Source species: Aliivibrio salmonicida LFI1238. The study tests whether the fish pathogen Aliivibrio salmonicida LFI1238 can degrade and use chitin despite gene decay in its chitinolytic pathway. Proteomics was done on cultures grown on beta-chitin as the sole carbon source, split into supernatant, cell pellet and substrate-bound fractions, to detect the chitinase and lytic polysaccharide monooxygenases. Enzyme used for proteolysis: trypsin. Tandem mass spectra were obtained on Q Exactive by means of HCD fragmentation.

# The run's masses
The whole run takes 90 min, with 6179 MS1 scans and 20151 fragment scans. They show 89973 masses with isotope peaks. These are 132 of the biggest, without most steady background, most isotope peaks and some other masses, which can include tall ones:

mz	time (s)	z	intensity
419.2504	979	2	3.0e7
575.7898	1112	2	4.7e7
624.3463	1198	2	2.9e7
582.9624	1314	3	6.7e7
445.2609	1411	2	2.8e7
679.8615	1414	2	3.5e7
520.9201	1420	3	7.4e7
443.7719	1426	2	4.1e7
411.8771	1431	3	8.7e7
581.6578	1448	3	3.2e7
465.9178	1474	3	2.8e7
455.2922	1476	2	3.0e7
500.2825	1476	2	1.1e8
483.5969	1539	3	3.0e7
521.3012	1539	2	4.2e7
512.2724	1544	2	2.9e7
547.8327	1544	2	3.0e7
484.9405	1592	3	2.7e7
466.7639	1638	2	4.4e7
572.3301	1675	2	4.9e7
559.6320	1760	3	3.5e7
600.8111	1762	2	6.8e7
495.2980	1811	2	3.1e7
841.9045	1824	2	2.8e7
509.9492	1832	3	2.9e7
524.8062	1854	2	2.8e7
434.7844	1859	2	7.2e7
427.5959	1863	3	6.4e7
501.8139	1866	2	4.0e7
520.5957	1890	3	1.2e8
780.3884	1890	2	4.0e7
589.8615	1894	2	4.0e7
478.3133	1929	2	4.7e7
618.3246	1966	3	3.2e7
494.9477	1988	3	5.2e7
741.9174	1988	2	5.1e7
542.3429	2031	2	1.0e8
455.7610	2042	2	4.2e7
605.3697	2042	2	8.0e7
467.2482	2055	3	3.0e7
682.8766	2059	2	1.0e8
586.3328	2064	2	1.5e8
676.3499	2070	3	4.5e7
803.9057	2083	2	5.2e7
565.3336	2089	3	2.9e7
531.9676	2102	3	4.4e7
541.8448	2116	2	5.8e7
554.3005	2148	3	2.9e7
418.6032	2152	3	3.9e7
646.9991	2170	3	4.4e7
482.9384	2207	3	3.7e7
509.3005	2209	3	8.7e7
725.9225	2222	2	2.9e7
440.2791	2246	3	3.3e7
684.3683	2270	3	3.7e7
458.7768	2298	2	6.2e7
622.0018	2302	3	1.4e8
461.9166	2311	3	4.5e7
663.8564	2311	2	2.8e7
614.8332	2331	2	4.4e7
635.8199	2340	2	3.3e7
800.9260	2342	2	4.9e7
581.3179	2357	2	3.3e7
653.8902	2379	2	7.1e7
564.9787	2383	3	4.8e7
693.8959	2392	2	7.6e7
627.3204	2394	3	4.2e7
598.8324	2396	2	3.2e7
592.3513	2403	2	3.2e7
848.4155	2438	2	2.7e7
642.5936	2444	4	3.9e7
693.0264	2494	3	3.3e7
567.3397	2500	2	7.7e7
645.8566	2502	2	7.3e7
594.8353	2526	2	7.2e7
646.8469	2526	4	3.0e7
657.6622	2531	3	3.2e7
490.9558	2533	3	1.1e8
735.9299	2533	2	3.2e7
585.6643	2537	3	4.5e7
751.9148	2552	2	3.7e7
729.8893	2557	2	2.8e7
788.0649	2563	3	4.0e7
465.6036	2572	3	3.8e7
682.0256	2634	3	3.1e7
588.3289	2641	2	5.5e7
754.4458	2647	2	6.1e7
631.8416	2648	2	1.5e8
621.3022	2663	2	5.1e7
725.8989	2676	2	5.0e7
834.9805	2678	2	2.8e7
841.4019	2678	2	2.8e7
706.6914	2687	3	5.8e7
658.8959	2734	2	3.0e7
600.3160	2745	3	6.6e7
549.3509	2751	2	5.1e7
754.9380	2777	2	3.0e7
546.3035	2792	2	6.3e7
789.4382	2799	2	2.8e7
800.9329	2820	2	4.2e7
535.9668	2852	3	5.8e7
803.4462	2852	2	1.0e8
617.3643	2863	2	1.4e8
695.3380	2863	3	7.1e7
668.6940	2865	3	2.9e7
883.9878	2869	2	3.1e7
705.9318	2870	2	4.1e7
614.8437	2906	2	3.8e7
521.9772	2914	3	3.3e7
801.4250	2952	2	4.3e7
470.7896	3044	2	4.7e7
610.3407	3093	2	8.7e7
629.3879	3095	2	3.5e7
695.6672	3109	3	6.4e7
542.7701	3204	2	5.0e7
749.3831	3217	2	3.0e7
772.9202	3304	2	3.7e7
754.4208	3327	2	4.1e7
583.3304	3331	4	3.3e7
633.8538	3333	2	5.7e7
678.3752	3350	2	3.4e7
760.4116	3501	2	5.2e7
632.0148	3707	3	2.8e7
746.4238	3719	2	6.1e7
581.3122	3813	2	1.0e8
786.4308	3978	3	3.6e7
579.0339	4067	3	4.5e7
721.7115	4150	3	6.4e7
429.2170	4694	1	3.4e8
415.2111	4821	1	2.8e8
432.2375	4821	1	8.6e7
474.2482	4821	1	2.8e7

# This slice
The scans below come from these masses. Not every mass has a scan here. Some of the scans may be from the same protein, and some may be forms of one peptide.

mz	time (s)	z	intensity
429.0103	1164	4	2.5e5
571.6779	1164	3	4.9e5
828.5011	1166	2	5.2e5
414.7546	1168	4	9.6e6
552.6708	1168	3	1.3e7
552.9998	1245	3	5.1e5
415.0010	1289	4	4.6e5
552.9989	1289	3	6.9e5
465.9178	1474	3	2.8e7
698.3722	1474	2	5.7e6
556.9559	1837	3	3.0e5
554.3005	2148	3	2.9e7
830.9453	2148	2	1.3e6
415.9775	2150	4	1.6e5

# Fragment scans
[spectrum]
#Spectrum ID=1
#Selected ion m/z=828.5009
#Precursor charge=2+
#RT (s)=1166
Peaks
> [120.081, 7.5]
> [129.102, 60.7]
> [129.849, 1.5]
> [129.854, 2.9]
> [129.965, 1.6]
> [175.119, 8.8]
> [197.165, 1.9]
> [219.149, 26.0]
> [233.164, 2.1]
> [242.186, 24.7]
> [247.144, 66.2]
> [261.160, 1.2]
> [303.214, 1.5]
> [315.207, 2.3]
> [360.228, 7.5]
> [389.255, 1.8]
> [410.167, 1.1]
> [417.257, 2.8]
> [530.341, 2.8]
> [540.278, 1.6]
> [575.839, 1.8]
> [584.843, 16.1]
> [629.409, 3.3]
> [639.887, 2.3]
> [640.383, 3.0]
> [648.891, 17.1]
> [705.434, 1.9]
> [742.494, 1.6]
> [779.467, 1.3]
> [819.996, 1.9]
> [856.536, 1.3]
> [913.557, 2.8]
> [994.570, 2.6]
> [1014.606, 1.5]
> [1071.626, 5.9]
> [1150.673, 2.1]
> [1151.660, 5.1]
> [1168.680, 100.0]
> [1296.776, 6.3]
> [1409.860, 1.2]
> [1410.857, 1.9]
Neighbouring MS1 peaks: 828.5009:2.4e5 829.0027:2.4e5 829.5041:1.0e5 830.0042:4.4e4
Ions assigned:
y1 +R: 175.12
y2 +K: 303.21
y3 +N: 417.26
y4 +I: 530.34
y5 +V: 629.41
y6 +I: 742.49
y7 +N: 856.54
y8 +G: 913.56
y9 +T: 1014.61
y10 +G: 1071.63
y11 +P: 1168.68
y11^2+: 584.84
y12 +K: 1296.78
y12^2+: 648.89
y13 +I: 1409.86
y13^2+: 705.43
b2 +VF: 247.14
b3 +I: 360.23
y11-18: 1150.67
y11-17: 1151.66
y11-18^2+: 575.84
y12-18^2+: 639.89
y12-17^2+: 640.38
a2: 219.15
precursor-17^2+: 820.00
internal FI-28: 233.16
internal IK: 242.19
internal FI: 261.16
internal FIK: 389.26
internal PGTGNI: 540.28
F immonium: 120.08
y13 M+1: 1410.86
Likeliest peptide: VFIKPGTGNIVINKR
Confidence: 0.99

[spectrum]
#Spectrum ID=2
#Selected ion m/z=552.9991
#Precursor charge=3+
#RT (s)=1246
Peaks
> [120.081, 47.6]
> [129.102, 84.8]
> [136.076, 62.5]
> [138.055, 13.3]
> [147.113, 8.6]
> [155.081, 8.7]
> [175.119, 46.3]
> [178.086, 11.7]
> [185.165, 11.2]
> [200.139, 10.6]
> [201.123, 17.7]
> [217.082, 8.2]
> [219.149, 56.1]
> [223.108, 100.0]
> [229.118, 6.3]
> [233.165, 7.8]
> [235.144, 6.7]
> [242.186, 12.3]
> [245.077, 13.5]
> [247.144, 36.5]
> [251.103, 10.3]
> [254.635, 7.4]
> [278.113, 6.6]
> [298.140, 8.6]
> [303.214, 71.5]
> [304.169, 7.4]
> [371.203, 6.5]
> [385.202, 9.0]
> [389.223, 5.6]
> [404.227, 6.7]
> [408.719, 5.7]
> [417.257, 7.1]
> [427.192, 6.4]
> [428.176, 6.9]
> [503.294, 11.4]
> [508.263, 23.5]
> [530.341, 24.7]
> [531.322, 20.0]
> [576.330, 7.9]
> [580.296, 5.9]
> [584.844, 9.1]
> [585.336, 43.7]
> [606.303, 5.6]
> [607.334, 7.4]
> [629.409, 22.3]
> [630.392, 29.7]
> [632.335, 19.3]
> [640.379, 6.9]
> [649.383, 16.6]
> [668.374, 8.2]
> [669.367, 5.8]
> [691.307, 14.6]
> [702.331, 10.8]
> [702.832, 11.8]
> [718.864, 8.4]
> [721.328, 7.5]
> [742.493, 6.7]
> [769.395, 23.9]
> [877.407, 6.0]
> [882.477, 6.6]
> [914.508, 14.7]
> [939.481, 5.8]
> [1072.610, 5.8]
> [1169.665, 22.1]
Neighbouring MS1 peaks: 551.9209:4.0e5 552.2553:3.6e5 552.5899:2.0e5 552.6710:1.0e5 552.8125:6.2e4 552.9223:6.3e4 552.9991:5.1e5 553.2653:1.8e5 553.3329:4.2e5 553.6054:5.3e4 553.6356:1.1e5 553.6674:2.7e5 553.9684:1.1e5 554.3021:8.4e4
Relative to scan 1, this peptide measures about 0.99 Da heavier. The peaks in common include that scan's b2, y1, y2, y3, y4, y5 and y6. Shifted by that mass, divided by the ion's charge: that scan's y10 to 1072.61, y11 to 1169.67, y11^2+ to 585.34, y12^2+ to 649.38.
Ions assigned:
y1 +R: 175.12
y2 +K: 303.21
y3 +N: 417.26
y4 +I: 530.34
y5 +V: 629.41
y6 +I: 742.49
y10: 1072.61
y11 +P: 1169.67
y11^2+: 585.34
y12^2+ +K: 649.38
b2 +VF: 247.14
y11-18^2+: 576.33
y12-18^2+: 640.38
a2: 219.15
internal PGTGN[+0.9840]: 428.18
F immonium: 120.08
Likeliest peptide: VFIKPGTGN[+0.9840]IVINKR
Confidence: 0.70
Also possible: VFIKPGTGNIVIN[+0.9840]KR [0.15]

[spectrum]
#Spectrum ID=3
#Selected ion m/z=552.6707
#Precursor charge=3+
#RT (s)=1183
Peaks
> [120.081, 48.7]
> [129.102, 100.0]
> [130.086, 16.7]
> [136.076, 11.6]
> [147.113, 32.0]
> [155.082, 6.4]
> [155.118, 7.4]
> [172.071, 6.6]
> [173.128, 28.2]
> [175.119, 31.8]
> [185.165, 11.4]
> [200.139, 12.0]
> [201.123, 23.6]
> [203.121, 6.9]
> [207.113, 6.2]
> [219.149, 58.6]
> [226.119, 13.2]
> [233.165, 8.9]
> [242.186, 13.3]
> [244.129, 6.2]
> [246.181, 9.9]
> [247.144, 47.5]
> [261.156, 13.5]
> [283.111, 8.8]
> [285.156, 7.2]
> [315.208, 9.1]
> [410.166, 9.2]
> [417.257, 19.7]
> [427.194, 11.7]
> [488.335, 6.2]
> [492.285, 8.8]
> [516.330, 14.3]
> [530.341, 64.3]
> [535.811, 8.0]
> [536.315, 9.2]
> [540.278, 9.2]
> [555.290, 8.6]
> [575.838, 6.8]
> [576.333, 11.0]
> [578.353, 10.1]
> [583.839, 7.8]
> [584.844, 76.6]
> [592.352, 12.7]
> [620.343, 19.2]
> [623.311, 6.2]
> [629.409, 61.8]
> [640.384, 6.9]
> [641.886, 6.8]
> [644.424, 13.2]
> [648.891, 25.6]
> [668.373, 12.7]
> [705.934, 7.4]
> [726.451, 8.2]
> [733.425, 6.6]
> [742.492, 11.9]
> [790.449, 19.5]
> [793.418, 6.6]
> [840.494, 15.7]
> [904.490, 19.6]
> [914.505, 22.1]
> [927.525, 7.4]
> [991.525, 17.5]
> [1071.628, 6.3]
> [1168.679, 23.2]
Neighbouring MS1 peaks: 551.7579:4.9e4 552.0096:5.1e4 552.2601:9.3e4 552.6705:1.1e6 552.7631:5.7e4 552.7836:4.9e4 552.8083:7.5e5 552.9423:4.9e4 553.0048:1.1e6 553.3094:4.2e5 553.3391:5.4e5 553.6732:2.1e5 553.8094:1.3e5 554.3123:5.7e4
Same neutral mass as scan 1, in a different charge state and at about the same time. Recurring here: that scan's y3, y4, y5, y6, y10, y11, y11^2+ and y12^2+.
Ions assigned:
y1 +R: 175.12
y3 +NK: 417.26
y4 +I: 530.34
y5 +V: 629.41
y5^2+: 315.21
y6 +I: 742.49
y10: 1071.63
y10^2+: 536.32
y11 +P: 1168.68
y11^2+: 584.84
y12^2+ +K: 648.89
b2 +VF: 247.14
b9: 914.51
y11-18^2+: 575.84
y11-17^2+: 576.33
y12-17^2+: 640.38
a2: 219.15
internal PG: 155.08
internal GN: 172.07
internal IK: 242.19
internal GNI: 285.16
internal PGTGN: 427.19
internal PGTGNI: 540.28
F immonium: 120.08
Likeliest peptide: VFIKPGTGNIVINKR
Confidence: 0.99

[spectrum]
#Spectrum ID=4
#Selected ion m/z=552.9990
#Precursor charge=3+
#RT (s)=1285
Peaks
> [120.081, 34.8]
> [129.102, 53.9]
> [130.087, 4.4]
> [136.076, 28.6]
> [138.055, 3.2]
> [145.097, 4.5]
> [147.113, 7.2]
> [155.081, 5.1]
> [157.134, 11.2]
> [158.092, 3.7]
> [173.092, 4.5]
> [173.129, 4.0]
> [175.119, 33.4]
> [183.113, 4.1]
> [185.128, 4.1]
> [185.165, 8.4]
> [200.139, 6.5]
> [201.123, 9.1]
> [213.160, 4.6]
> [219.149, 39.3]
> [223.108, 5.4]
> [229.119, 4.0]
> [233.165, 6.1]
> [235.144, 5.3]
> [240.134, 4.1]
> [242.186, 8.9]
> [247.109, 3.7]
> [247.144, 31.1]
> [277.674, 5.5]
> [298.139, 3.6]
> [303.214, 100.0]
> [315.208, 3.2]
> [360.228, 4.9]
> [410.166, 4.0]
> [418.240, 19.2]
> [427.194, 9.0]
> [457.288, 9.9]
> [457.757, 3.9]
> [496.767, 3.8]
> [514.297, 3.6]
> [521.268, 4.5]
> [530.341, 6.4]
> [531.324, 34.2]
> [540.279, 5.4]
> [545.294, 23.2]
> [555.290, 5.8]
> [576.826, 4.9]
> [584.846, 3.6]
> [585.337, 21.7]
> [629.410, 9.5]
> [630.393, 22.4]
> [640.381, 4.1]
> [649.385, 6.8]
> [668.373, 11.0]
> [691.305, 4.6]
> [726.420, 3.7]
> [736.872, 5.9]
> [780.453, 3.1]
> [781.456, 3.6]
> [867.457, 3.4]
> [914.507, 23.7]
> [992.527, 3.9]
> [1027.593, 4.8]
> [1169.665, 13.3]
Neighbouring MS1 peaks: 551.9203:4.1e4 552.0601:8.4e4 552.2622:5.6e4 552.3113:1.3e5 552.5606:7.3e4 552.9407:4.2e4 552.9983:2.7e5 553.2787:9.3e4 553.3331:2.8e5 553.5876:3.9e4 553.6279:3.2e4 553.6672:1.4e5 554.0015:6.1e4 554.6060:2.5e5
Compared with scan 3, the neutral mass is about 0.98 Da heavier. The peaks in common include that scan's b2, b9 and y1. Moved by the same mass, divided by the ion's charge: scan 3's y3 to 418.24, y4 to 531.32, y5 to 630.39, y11 to 1169.67, y11^2+ to 585.34.
Ions assigned:
y1 +R: 175.12
y2 +K: 303.21
y3 +N[+0.9840]: 418.24
y4 +I: 531.32
y5 +V: 630.39
y11: 1169.67
y11^2+: 585.34
y12^2+ +K: 649.39
b2 +VF: 247.14
b3 +I: 360.23
b9: 914.51
b9^2+: 457.76
b10 +I: 1027.59
b10^2+: 514.30
y1-17: 158.09
y11-17^2+: 576.83
y12-18^2+: 640.38
b7-17: 726.42
a2: 219.15
internal PG: 155.08
internal IV-28: 185.17
internal IN[+0.9840]-28: 201.12
internal IV: 213.16
internal IN[+0.9840]: 229.12
internal IK: 242.19
internal PGTGN: 427.19
internal PGTGNI: 540.28
F immonium: 120.08
Likeliest peptide: VFIKPGTGNIVIN[+0.9840]KR
Confidence: 0.99

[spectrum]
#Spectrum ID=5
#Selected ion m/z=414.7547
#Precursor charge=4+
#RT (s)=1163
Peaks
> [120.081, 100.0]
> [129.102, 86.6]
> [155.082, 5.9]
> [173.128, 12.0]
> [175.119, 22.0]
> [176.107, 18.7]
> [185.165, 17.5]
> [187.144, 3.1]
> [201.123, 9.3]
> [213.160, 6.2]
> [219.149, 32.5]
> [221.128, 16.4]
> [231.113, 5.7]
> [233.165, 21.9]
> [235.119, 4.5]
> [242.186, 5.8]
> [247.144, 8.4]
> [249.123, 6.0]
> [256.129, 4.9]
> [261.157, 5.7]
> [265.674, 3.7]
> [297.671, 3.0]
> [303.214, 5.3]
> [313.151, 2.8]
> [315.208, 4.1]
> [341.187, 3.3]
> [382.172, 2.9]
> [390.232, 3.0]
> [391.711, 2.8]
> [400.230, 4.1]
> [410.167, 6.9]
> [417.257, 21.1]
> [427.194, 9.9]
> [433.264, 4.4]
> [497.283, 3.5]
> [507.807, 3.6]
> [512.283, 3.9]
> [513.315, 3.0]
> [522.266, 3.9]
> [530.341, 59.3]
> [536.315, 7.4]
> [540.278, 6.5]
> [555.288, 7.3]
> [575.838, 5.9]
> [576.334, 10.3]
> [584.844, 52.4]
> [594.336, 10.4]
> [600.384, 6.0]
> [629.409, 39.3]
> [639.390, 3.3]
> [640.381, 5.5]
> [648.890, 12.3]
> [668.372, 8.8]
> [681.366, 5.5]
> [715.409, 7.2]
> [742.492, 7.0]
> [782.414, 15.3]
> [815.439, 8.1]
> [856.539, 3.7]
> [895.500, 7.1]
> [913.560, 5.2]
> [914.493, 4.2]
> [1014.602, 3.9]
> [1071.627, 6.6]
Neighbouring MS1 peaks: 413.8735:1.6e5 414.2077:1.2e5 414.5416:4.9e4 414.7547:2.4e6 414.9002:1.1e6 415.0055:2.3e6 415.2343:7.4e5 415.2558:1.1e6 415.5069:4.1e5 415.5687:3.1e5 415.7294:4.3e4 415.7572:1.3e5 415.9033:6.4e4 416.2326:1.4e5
The same neutral mass as scan 3, at another charge and at about the same time. Shared peaks include scan 3's y4, y5, y5^2+, y6, y10, y10^2+, y11^2+ and y12^2+.
Ions assigned:
y1 +R: 175.12
y2 +K: 303.21
y3 +N: 417.26
y4 +I: 530.34
y4^2+: 265.67
y5 +V: 629.41
y5^2+: 315.21
y6 +I: 742.49
y7 +N: 856.54
y8 +G: 913.56
y9 +T: 1014.60
y9^2+: 507.81
y10 +G: 1071.63
y10^2+: 536.32
y11^2+ +P: 584.84
y11^3+: 390.23
y12^2+ +K: 648.89
b2 +VF: 247.14
y3-17: 400.23
y4-17: 513.32
y11-18^2+: 575.84
y11-17^2+: 576.33
y12-17^2+: 640.38
a2: 219.15
internal PG: 155.08
internal IV-28: 185.17
internal IV: 213.16
internal IK: 242.19
internal PGT: 256.13
internal PGTG: 313.15
internal PGTGN: 427.19
internal PGTGNI: 540.28
F immonium: 120.08
Likeliest peptide: VFIKPGTGNIVINKR
Confidence: 0.99
Probably co-isolated: FTVLTSPHVNK/3 at m/z 414.90, with b2 249.12, y2 261.16, y4 497.28, y5 594.34, y6 681.37, y7 782.41, y8 895.50

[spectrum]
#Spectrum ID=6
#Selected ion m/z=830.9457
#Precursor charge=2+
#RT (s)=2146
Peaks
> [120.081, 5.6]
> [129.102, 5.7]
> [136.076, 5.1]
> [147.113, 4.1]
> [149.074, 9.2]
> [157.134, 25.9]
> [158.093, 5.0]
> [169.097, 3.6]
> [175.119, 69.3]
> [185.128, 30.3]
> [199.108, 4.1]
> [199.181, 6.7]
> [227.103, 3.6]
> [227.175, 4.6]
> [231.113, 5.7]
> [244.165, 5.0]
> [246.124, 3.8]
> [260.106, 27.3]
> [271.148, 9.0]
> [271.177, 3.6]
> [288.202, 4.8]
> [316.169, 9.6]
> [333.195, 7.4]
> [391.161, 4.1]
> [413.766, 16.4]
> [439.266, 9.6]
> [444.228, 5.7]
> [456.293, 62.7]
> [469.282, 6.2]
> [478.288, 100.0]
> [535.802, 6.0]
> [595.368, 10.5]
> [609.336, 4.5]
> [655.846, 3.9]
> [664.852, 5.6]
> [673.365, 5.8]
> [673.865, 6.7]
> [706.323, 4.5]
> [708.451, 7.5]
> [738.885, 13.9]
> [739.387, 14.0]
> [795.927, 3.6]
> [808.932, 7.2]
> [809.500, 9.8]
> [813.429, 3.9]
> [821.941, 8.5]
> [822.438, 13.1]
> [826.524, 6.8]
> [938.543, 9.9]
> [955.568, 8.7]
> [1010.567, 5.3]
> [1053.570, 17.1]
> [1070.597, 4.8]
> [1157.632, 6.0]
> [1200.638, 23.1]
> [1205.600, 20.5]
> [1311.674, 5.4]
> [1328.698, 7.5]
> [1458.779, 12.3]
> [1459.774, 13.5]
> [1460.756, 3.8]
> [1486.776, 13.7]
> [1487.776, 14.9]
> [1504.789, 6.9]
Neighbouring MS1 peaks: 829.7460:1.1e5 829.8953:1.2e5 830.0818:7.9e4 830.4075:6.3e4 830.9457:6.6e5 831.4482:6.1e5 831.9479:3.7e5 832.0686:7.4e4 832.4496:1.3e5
Ions assigned:
y1 +R: 175.12
y2 +L: 288.20
y4 +PA: 456.29
y7 +TLR: 826.52
y7^2+: 413.77
y8 +E: 955.57
y8^2+: 478.29
y9 +D: 1070.60
y9^2+: 535.80
y10^2+ +F: 609.34
y11^2+ +Q: 673.37
y12^2+ +M: 738.89
b2 +AL: 185.13
b3 +M: 316.17
b4 +Q: 444.23
b6 +FD: 706.32
b10: 1205.60
b13 +PAL: 1486.78
y1-17: 158.09
y2-17: 271.18
y4-17: 439.27
y5-17: 595.37
y6-17: 708.45
y7-17: 809.50
y8-17: 938.54
y8-18^2+: 469.28
y9-17: 1053.57
y10-17: 1200.64
y11-17: 1328.70
y11-17^2+: 664.85
a2: 157.13
a13: 1458.78
precursor-18^2+: 821.94
precursor-17^2+: 822.44
internal PA: 169.10
internal MQ: 260.11
internal QFD: 391.16
F immonium: 120.08
y11^2+ M+1: 673.87
y12^2+ M+1: 739.39
a13 M+1: 1459.77
b13 M+1: 1487.78
Likeliest peptide: ALMQFDETLRPALR
Confidence: 0.99

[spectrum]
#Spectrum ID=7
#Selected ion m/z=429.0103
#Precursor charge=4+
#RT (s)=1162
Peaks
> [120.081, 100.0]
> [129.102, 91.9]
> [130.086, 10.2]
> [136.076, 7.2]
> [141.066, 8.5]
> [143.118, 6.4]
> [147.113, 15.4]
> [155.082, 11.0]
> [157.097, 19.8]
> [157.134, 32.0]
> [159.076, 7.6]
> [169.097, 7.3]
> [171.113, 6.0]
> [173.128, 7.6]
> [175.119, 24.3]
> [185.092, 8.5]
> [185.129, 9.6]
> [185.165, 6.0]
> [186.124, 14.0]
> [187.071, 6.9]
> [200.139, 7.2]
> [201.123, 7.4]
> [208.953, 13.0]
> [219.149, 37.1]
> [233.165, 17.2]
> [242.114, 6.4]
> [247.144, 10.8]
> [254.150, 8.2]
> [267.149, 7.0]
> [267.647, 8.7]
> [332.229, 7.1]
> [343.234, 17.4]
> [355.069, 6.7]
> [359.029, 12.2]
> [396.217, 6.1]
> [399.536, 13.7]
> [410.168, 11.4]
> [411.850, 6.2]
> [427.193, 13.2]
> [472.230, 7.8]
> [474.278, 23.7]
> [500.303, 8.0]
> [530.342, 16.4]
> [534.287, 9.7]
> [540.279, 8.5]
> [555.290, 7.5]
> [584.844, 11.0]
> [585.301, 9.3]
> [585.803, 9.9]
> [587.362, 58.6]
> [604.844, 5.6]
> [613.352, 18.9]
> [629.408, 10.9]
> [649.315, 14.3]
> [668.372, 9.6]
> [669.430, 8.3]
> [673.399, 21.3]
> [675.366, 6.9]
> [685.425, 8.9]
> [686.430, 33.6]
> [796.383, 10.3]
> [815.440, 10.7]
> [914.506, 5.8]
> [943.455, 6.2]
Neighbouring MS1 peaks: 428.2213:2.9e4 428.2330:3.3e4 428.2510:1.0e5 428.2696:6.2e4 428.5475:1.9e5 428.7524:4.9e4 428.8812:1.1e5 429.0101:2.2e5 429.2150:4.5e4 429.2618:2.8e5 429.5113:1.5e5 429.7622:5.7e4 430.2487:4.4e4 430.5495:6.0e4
Relative to scan 3, the neutral mass is about 57.02 Da heavier. The peaks in common include that scan's b2, b9 and y1. Shifted by that mass, divided by the ion's charge: that scan's y3 to 474.28, y4 to 587.36, y5 to 686.43, y11^2+ to 613.35.
Ions assigned:
y1 +R: 175.12
y3 +NK[+57.0215]: 474.28
y4 +I: 587.36
y5 +V: 686.43
y11^2+: 613.35
b2 +VF: 247.14
b9: 914.51
y11-17^2+: 604.84
a2: 219.15
a3: 332.23
internal PGTGN: 427.19
internal PGTGNI: 540.28
F immonium: 120.08
Likeliest peptide: VFIKPGTGNIVINK[+57.0215]R
Confidence: 0.75
Also possible: something unlisted [0.25]

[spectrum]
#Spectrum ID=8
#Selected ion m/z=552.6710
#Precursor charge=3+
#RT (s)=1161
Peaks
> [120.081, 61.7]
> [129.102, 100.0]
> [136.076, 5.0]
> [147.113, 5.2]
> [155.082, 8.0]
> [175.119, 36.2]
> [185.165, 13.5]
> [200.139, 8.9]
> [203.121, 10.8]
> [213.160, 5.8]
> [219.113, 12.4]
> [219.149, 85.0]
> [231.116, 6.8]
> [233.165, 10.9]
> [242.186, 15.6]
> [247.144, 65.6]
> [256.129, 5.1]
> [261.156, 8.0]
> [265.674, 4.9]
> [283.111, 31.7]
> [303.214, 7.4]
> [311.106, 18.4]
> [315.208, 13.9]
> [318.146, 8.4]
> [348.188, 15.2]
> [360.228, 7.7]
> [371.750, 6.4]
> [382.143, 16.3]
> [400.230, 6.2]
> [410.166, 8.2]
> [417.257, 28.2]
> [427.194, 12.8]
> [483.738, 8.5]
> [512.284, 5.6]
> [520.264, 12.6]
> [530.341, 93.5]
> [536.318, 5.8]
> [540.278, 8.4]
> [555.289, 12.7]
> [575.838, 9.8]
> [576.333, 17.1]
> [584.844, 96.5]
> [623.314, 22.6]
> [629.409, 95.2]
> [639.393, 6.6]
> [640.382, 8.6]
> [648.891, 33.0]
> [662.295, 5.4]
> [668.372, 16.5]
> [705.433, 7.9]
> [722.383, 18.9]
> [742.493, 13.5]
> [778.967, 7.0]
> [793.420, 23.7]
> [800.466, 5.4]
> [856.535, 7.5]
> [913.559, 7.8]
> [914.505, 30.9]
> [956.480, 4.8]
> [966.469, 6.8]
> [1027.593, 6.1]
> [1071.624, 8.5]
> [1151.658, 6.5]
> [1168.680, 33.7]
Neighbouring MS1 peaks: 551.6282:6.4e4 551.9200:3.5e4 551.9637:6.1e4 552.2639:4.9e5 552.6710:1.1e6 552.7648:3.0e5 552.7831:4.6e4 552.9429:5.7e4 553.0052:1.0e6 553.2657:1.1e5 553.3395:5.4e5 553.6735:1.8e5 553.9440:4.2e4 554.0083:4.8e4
The same precursor as scan 3 and at about the same time. Recurring here: scan 3's y5, y5^2+, y6, y10, y10^2+, y11, y11^2+ and y12^2+.
Ions assigned:
y1 +R: 175.12
y2 +K: 303.21
y3 +N: 417.26
y4 +I: 530.34
y4^2+: 265.67
y5 +V: 629.41
y5^2+: 315.21
y6 +I: 742.49
y6^2+: 371.75
y7 +N: 856.54
y8 +G: 913.56
y10 +GT: 1071.62
y10^2+: 536.32
y11 +P: 1168.68
y11^2+: 584.84
y12^2+ +K: 648.89
y13^2+ +I: 705.43
y14^2+ +F: 778.97
b2 +VF: 247.14
b3 +I: 360.23
b8: 800.47
b9 +N: 914.51
b10 +I: 1027.59
y3-17: 400.23
y11-17: 1151.66
y11-18^2+: 575.84
y11-17^2+: 576.33
y12-17^2+: 640.38
a2: 219.15
internal PG: 155.08
internal IV-28: 185.17
internal IV: 213.16
internal IK: 242.19
internal PGT: 256.13
internal PGTGN: 427.19
internal PGTGNI: 540.28
F immonium: 120.08
Likeliest peptide: VFIKPGTGNIVINKR
Confidence: 0.99
Probably co-isolated: M[+15.9949]YAVFQSGGK/2 at m/z 552.26, with y1 147.11, y3 261.16, b2 311.11, y4 348.19, b3 382.14, y6 623.31, y7 722.38, y8 793.42, y9 956.48

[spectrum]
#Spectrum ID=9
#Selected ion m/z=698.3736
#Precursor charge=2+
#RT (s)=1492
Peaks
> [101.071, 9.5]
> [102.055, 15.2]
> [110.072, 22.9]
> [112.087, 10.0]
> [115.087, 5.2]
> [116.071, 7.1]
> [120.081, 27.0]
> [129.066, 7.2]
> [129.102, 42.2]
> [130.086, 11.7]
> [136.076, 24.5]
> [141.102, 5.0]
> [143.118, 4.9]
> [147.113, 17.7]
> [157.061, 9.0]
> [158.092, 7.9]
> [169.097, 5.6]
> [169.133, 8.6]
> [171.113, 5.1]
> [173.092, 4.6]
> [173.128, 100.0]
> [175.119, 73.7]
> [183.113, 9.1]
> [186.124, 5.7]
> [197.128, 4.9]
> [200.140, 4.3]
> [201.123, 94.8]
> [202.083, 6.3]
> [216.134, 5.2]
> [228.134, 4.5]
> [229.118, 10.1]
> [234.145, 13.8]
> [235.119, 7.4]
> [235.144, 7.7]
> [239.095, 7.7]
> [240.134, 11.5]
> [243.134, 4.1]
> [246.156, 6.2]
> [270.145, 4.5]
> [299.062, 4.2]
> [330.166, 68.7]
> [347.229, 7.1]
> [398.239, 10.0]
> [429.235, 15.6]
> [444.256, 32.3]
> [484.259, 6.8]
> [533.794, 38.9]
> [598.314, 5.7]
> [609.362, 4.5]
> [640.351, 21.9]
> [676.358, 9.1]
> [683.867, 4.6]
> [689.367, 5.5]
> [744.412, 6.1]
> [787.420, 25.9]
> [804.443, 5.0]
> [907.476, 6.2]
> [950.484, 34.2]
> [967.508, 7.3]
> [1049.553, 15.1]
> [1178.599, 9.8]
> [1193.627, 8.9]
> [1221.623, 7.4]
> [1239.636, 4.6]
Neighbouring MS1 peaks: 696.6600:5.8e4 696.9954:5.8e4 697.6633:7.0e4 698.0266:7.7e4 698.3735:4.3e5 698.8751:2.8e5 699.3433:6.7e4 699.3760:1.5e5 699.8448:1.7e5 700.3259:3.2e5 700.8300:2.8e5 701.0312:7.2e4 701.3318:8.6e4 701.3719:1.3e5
Ions assigned:
y1 +R: 175.12
y2 +A: 246.16
y4 +PT: 444.26
y7 +FGR: 804.44
y8 +Y: 967.51
y8^2+: 484.26
y9^2+ +V: 533.79
y10^2+ +E: 598.31
b2 +SL: 201.12
b3 +E: 330.17
b4 +V: 429.24
b11: 1221.62
y1-17: 158.09
y6-17: 640.35
y7-17: 787.42
y8-17: 950.48
y10-17: 1178.60
b2-18: 183.11
a2: 173.13
a11: 1193.63
precursor-18^2+: 689.37
internal TA: 173.09
internal EV: 229.12
internal LE: 243.13
internal PTA: 270.15
E immonium: 102.06
R-17 immonium: 112.09
F immonium: 120.08
Y immonium: 136.08
Likeliest peptide: SLEVYFGRPTAR
Confidence: 0.99

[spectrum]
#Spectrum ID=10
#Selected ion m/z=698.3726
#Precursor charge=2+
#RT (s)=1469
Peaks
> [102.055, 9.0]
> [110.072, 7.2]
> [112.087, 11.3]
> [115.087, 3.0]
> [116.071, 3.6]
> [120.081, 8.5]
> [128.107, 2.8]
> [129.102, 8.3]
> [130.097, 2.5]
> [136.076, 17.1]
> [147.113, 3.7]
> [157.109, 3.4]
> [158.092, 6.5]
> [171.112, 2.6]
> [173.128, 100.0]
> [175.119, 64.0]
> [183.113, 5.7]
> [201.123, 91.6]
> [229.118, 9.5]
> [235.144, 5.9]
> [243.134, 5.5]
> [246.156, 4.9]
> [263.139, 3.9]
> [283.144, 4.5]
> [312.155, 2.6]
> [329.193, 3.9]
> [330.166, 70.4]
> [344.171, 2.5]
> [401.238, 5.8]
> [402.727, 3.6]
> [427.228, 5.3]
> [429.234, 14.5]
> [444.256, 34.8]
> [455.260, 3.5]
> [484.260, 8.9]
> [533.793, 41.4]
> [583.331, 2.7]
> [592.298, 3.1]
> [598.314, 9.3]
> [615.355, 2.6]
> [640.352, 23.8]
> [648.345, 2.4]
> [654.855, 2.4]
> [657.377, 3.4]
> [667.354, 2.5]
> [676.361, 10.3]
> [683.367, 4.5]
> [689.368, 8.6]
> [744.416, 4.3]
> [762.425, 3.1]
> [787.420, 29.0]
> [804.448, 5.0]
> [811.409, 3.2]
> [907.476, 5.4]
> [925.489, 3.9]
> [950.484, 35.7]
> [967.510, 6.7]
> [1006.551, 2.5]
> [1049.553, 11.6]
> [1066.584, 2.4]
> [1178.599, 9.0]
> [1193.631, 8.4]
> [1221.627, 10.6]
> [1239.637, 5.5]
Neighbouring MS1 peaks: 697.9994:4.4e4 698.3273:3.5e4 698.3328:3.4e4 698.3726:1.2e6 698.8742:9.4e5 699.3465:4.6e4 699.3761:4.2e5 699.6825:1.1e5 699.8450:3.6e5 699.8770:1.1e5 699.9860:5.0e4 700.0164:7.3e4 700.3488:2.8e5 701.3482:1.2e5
Same precursor as scan 9 and at about the same time. The peaks in common include that scan's y1, y2, y4, y7, y8, y8^2+, y9^2+ and y10^2+.
Ions assigned:
y1 +R: 175.12
y2 +A: 246.16
y4 +PT: 444.26
y6 +GR: 657.38
y6^2+: 329.19
y7 +F: 804.45
y7^2+: 402.73
y8 +Y: 967.51
y8^2+: 484.26
y9 +V: 1066.58
y9^2+: 533.79
y10^2+ +E: 598.31
y11^2+ +L: 654.86
b2 +SL: 201.12
b3 +E: 330.17
b4 +V: 429.23
b5 +Y: 592.30
b11: 1221.63
y1-18: 157.11
y1-17: 158.09
y4-17: 427.23
y5-17: 583.33
y6-17: 640.35
y7-17: 787.42
y8-17: 950.48
y10-17: 1178.60
b2-18: 183.11
b3-18: 312.16
a2: 173.13
a4: 401.24
a11: 1193.63
precursor-18^2+: 689.37
internal EV: 229.12
internal VY-28: 235.14
internal LE: 243.13
internal VY: 263.14
E immonium: 102.06
R-17 immonium: 112.09
F immonium: 120.08
Y immonium: 136.08
Likeliest peptide: SLEVYFGRPTAR
Confidence: 0.99

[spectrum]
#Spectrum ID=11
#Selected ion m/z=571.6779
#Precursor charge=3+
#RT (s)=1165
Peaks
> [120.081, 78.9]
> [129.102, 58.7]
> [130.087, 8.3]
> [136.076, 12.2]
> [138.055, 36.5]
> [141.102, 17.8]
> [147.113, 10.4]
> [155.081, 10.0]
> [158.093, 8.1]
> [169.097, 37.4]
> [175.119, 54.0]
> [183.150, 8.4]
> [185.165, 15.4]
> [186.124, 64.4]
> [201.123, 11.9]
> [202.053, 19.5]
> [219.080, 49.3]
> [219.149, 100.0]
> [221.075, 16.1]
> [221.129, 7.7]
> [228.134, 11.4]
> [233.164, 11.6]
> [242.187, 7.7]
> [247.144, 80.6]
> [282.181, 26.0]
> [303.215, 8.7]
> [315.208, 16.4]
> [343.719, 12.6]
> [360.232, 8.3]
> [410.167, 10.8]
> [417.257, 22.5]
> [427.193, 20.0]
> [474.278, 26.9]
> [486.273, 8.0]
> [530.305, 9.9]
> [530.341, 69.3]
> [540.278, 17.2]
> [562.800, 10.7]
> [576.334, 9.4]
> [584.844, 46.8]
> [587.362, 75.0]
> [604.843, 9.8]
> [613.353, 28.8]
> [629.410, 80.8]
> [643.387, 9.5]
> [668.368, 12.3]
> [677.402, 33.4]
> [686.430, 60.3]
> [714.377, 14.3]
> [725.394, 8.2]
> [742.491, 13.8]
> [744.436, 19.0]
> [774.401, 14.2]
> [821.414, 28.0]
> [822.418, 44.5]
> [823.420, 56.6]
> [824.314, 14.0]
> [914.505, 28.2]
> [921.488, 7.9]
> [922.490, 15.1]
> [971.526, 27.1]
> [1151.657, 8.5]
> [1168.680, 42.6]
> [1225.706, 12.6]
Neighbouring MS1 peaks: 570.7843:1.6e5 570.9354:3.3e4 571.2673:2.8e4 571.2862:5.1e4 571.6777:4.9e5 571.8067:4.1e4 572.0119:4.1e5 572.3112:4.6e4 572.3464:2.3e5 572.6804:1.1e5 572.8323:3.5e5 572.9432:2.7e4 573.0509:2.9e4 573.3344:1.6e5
Compared with scan 8, this peptide measures about 57.02 Da heavier. Shared peaks include that scan's y2, y3, y4, y5, y5^2+, y6, y11 and y11^2+. Shifted by that mass, divided by the ion's charge: scan 8's b9 to 971.53, y12^2+ to 677.40.
Ions assigned:
y1 +R: 175.12
y2 +K: 303.22
y3 +N: 417.26
y4 +I: 530.34
y5 +V: 629.41
y5^2+: 315.21
y6 +I: 742.49
y11: 1168.68
y11^2+: 584.84
y12^2+ +K[+57.0215]: 677.40
b2 +VF: 247.14
b3 +I: 360.23
b9: 971.53
b9^2+: 486.27
y1-17: 158.09
y11-17: 1151.66
y11-17^2+: 576.33
a2: 219.15
internal PG: 155.08
internal NI: 228.13
internal PGTGN: 427.19
internal PGTGNI: 540.28
F immonium: 120.08
Likeliest peptide: VFIK[+57.0215]PGTGNIVINKR
Confidence: 0.75
Also possible: something unlisted [0.25]

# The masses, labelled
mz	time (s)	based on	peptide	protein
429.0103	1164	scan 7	VFIKPGTGNIVINK[+57.0215]R (uncertain)	rpsI, if the peptide is right
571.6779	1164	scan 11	VFIK[+57.0215]PGTGNIVINKR (uncertain)	rpsI, if the peptide is right
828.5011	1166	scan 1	VFIKPGTGNIVINKR	rpsI
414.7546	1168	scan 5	VFIKPGTGNIVINKR	rpsI
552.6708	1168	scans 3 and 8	VFIKPGTGNIVINKR	rpsI
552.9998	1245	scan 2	VFIKPGTGN[+0.9840]IVINKR (site uncertain)	rpsI
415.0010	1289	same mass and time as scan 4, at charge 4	VFIKPGTGNIVIN[+0.9840]KR	rpsI
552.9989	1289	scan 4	VFIKPGTGNIVIN[+0.9840]KR	rpsI
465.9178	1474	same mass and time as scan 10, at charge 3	SLEVYFGRPTAR	rpsI
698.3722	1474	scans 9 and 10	SLEVYFGRPTAR	rpsI
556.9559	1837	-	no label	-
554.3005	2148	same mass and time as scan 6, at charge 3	ALMQFDETLRPALR	rpsI
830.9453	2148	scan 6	ALMQFDETLRPALR	rpsI
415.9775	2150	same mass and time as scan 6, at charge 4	ALMQFDETLRPALR	rpsI

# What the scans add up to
- Scans 1, 2, 3, 4, 5, 6, 8, 9 and 10: 3 peptides of Small ribosomal subunit protein uS9 (rpsI, B6ELJ4). These scans cover residues 19-45 and 86-99 of its 130 residues. Scans 7 and 11 may belong here too.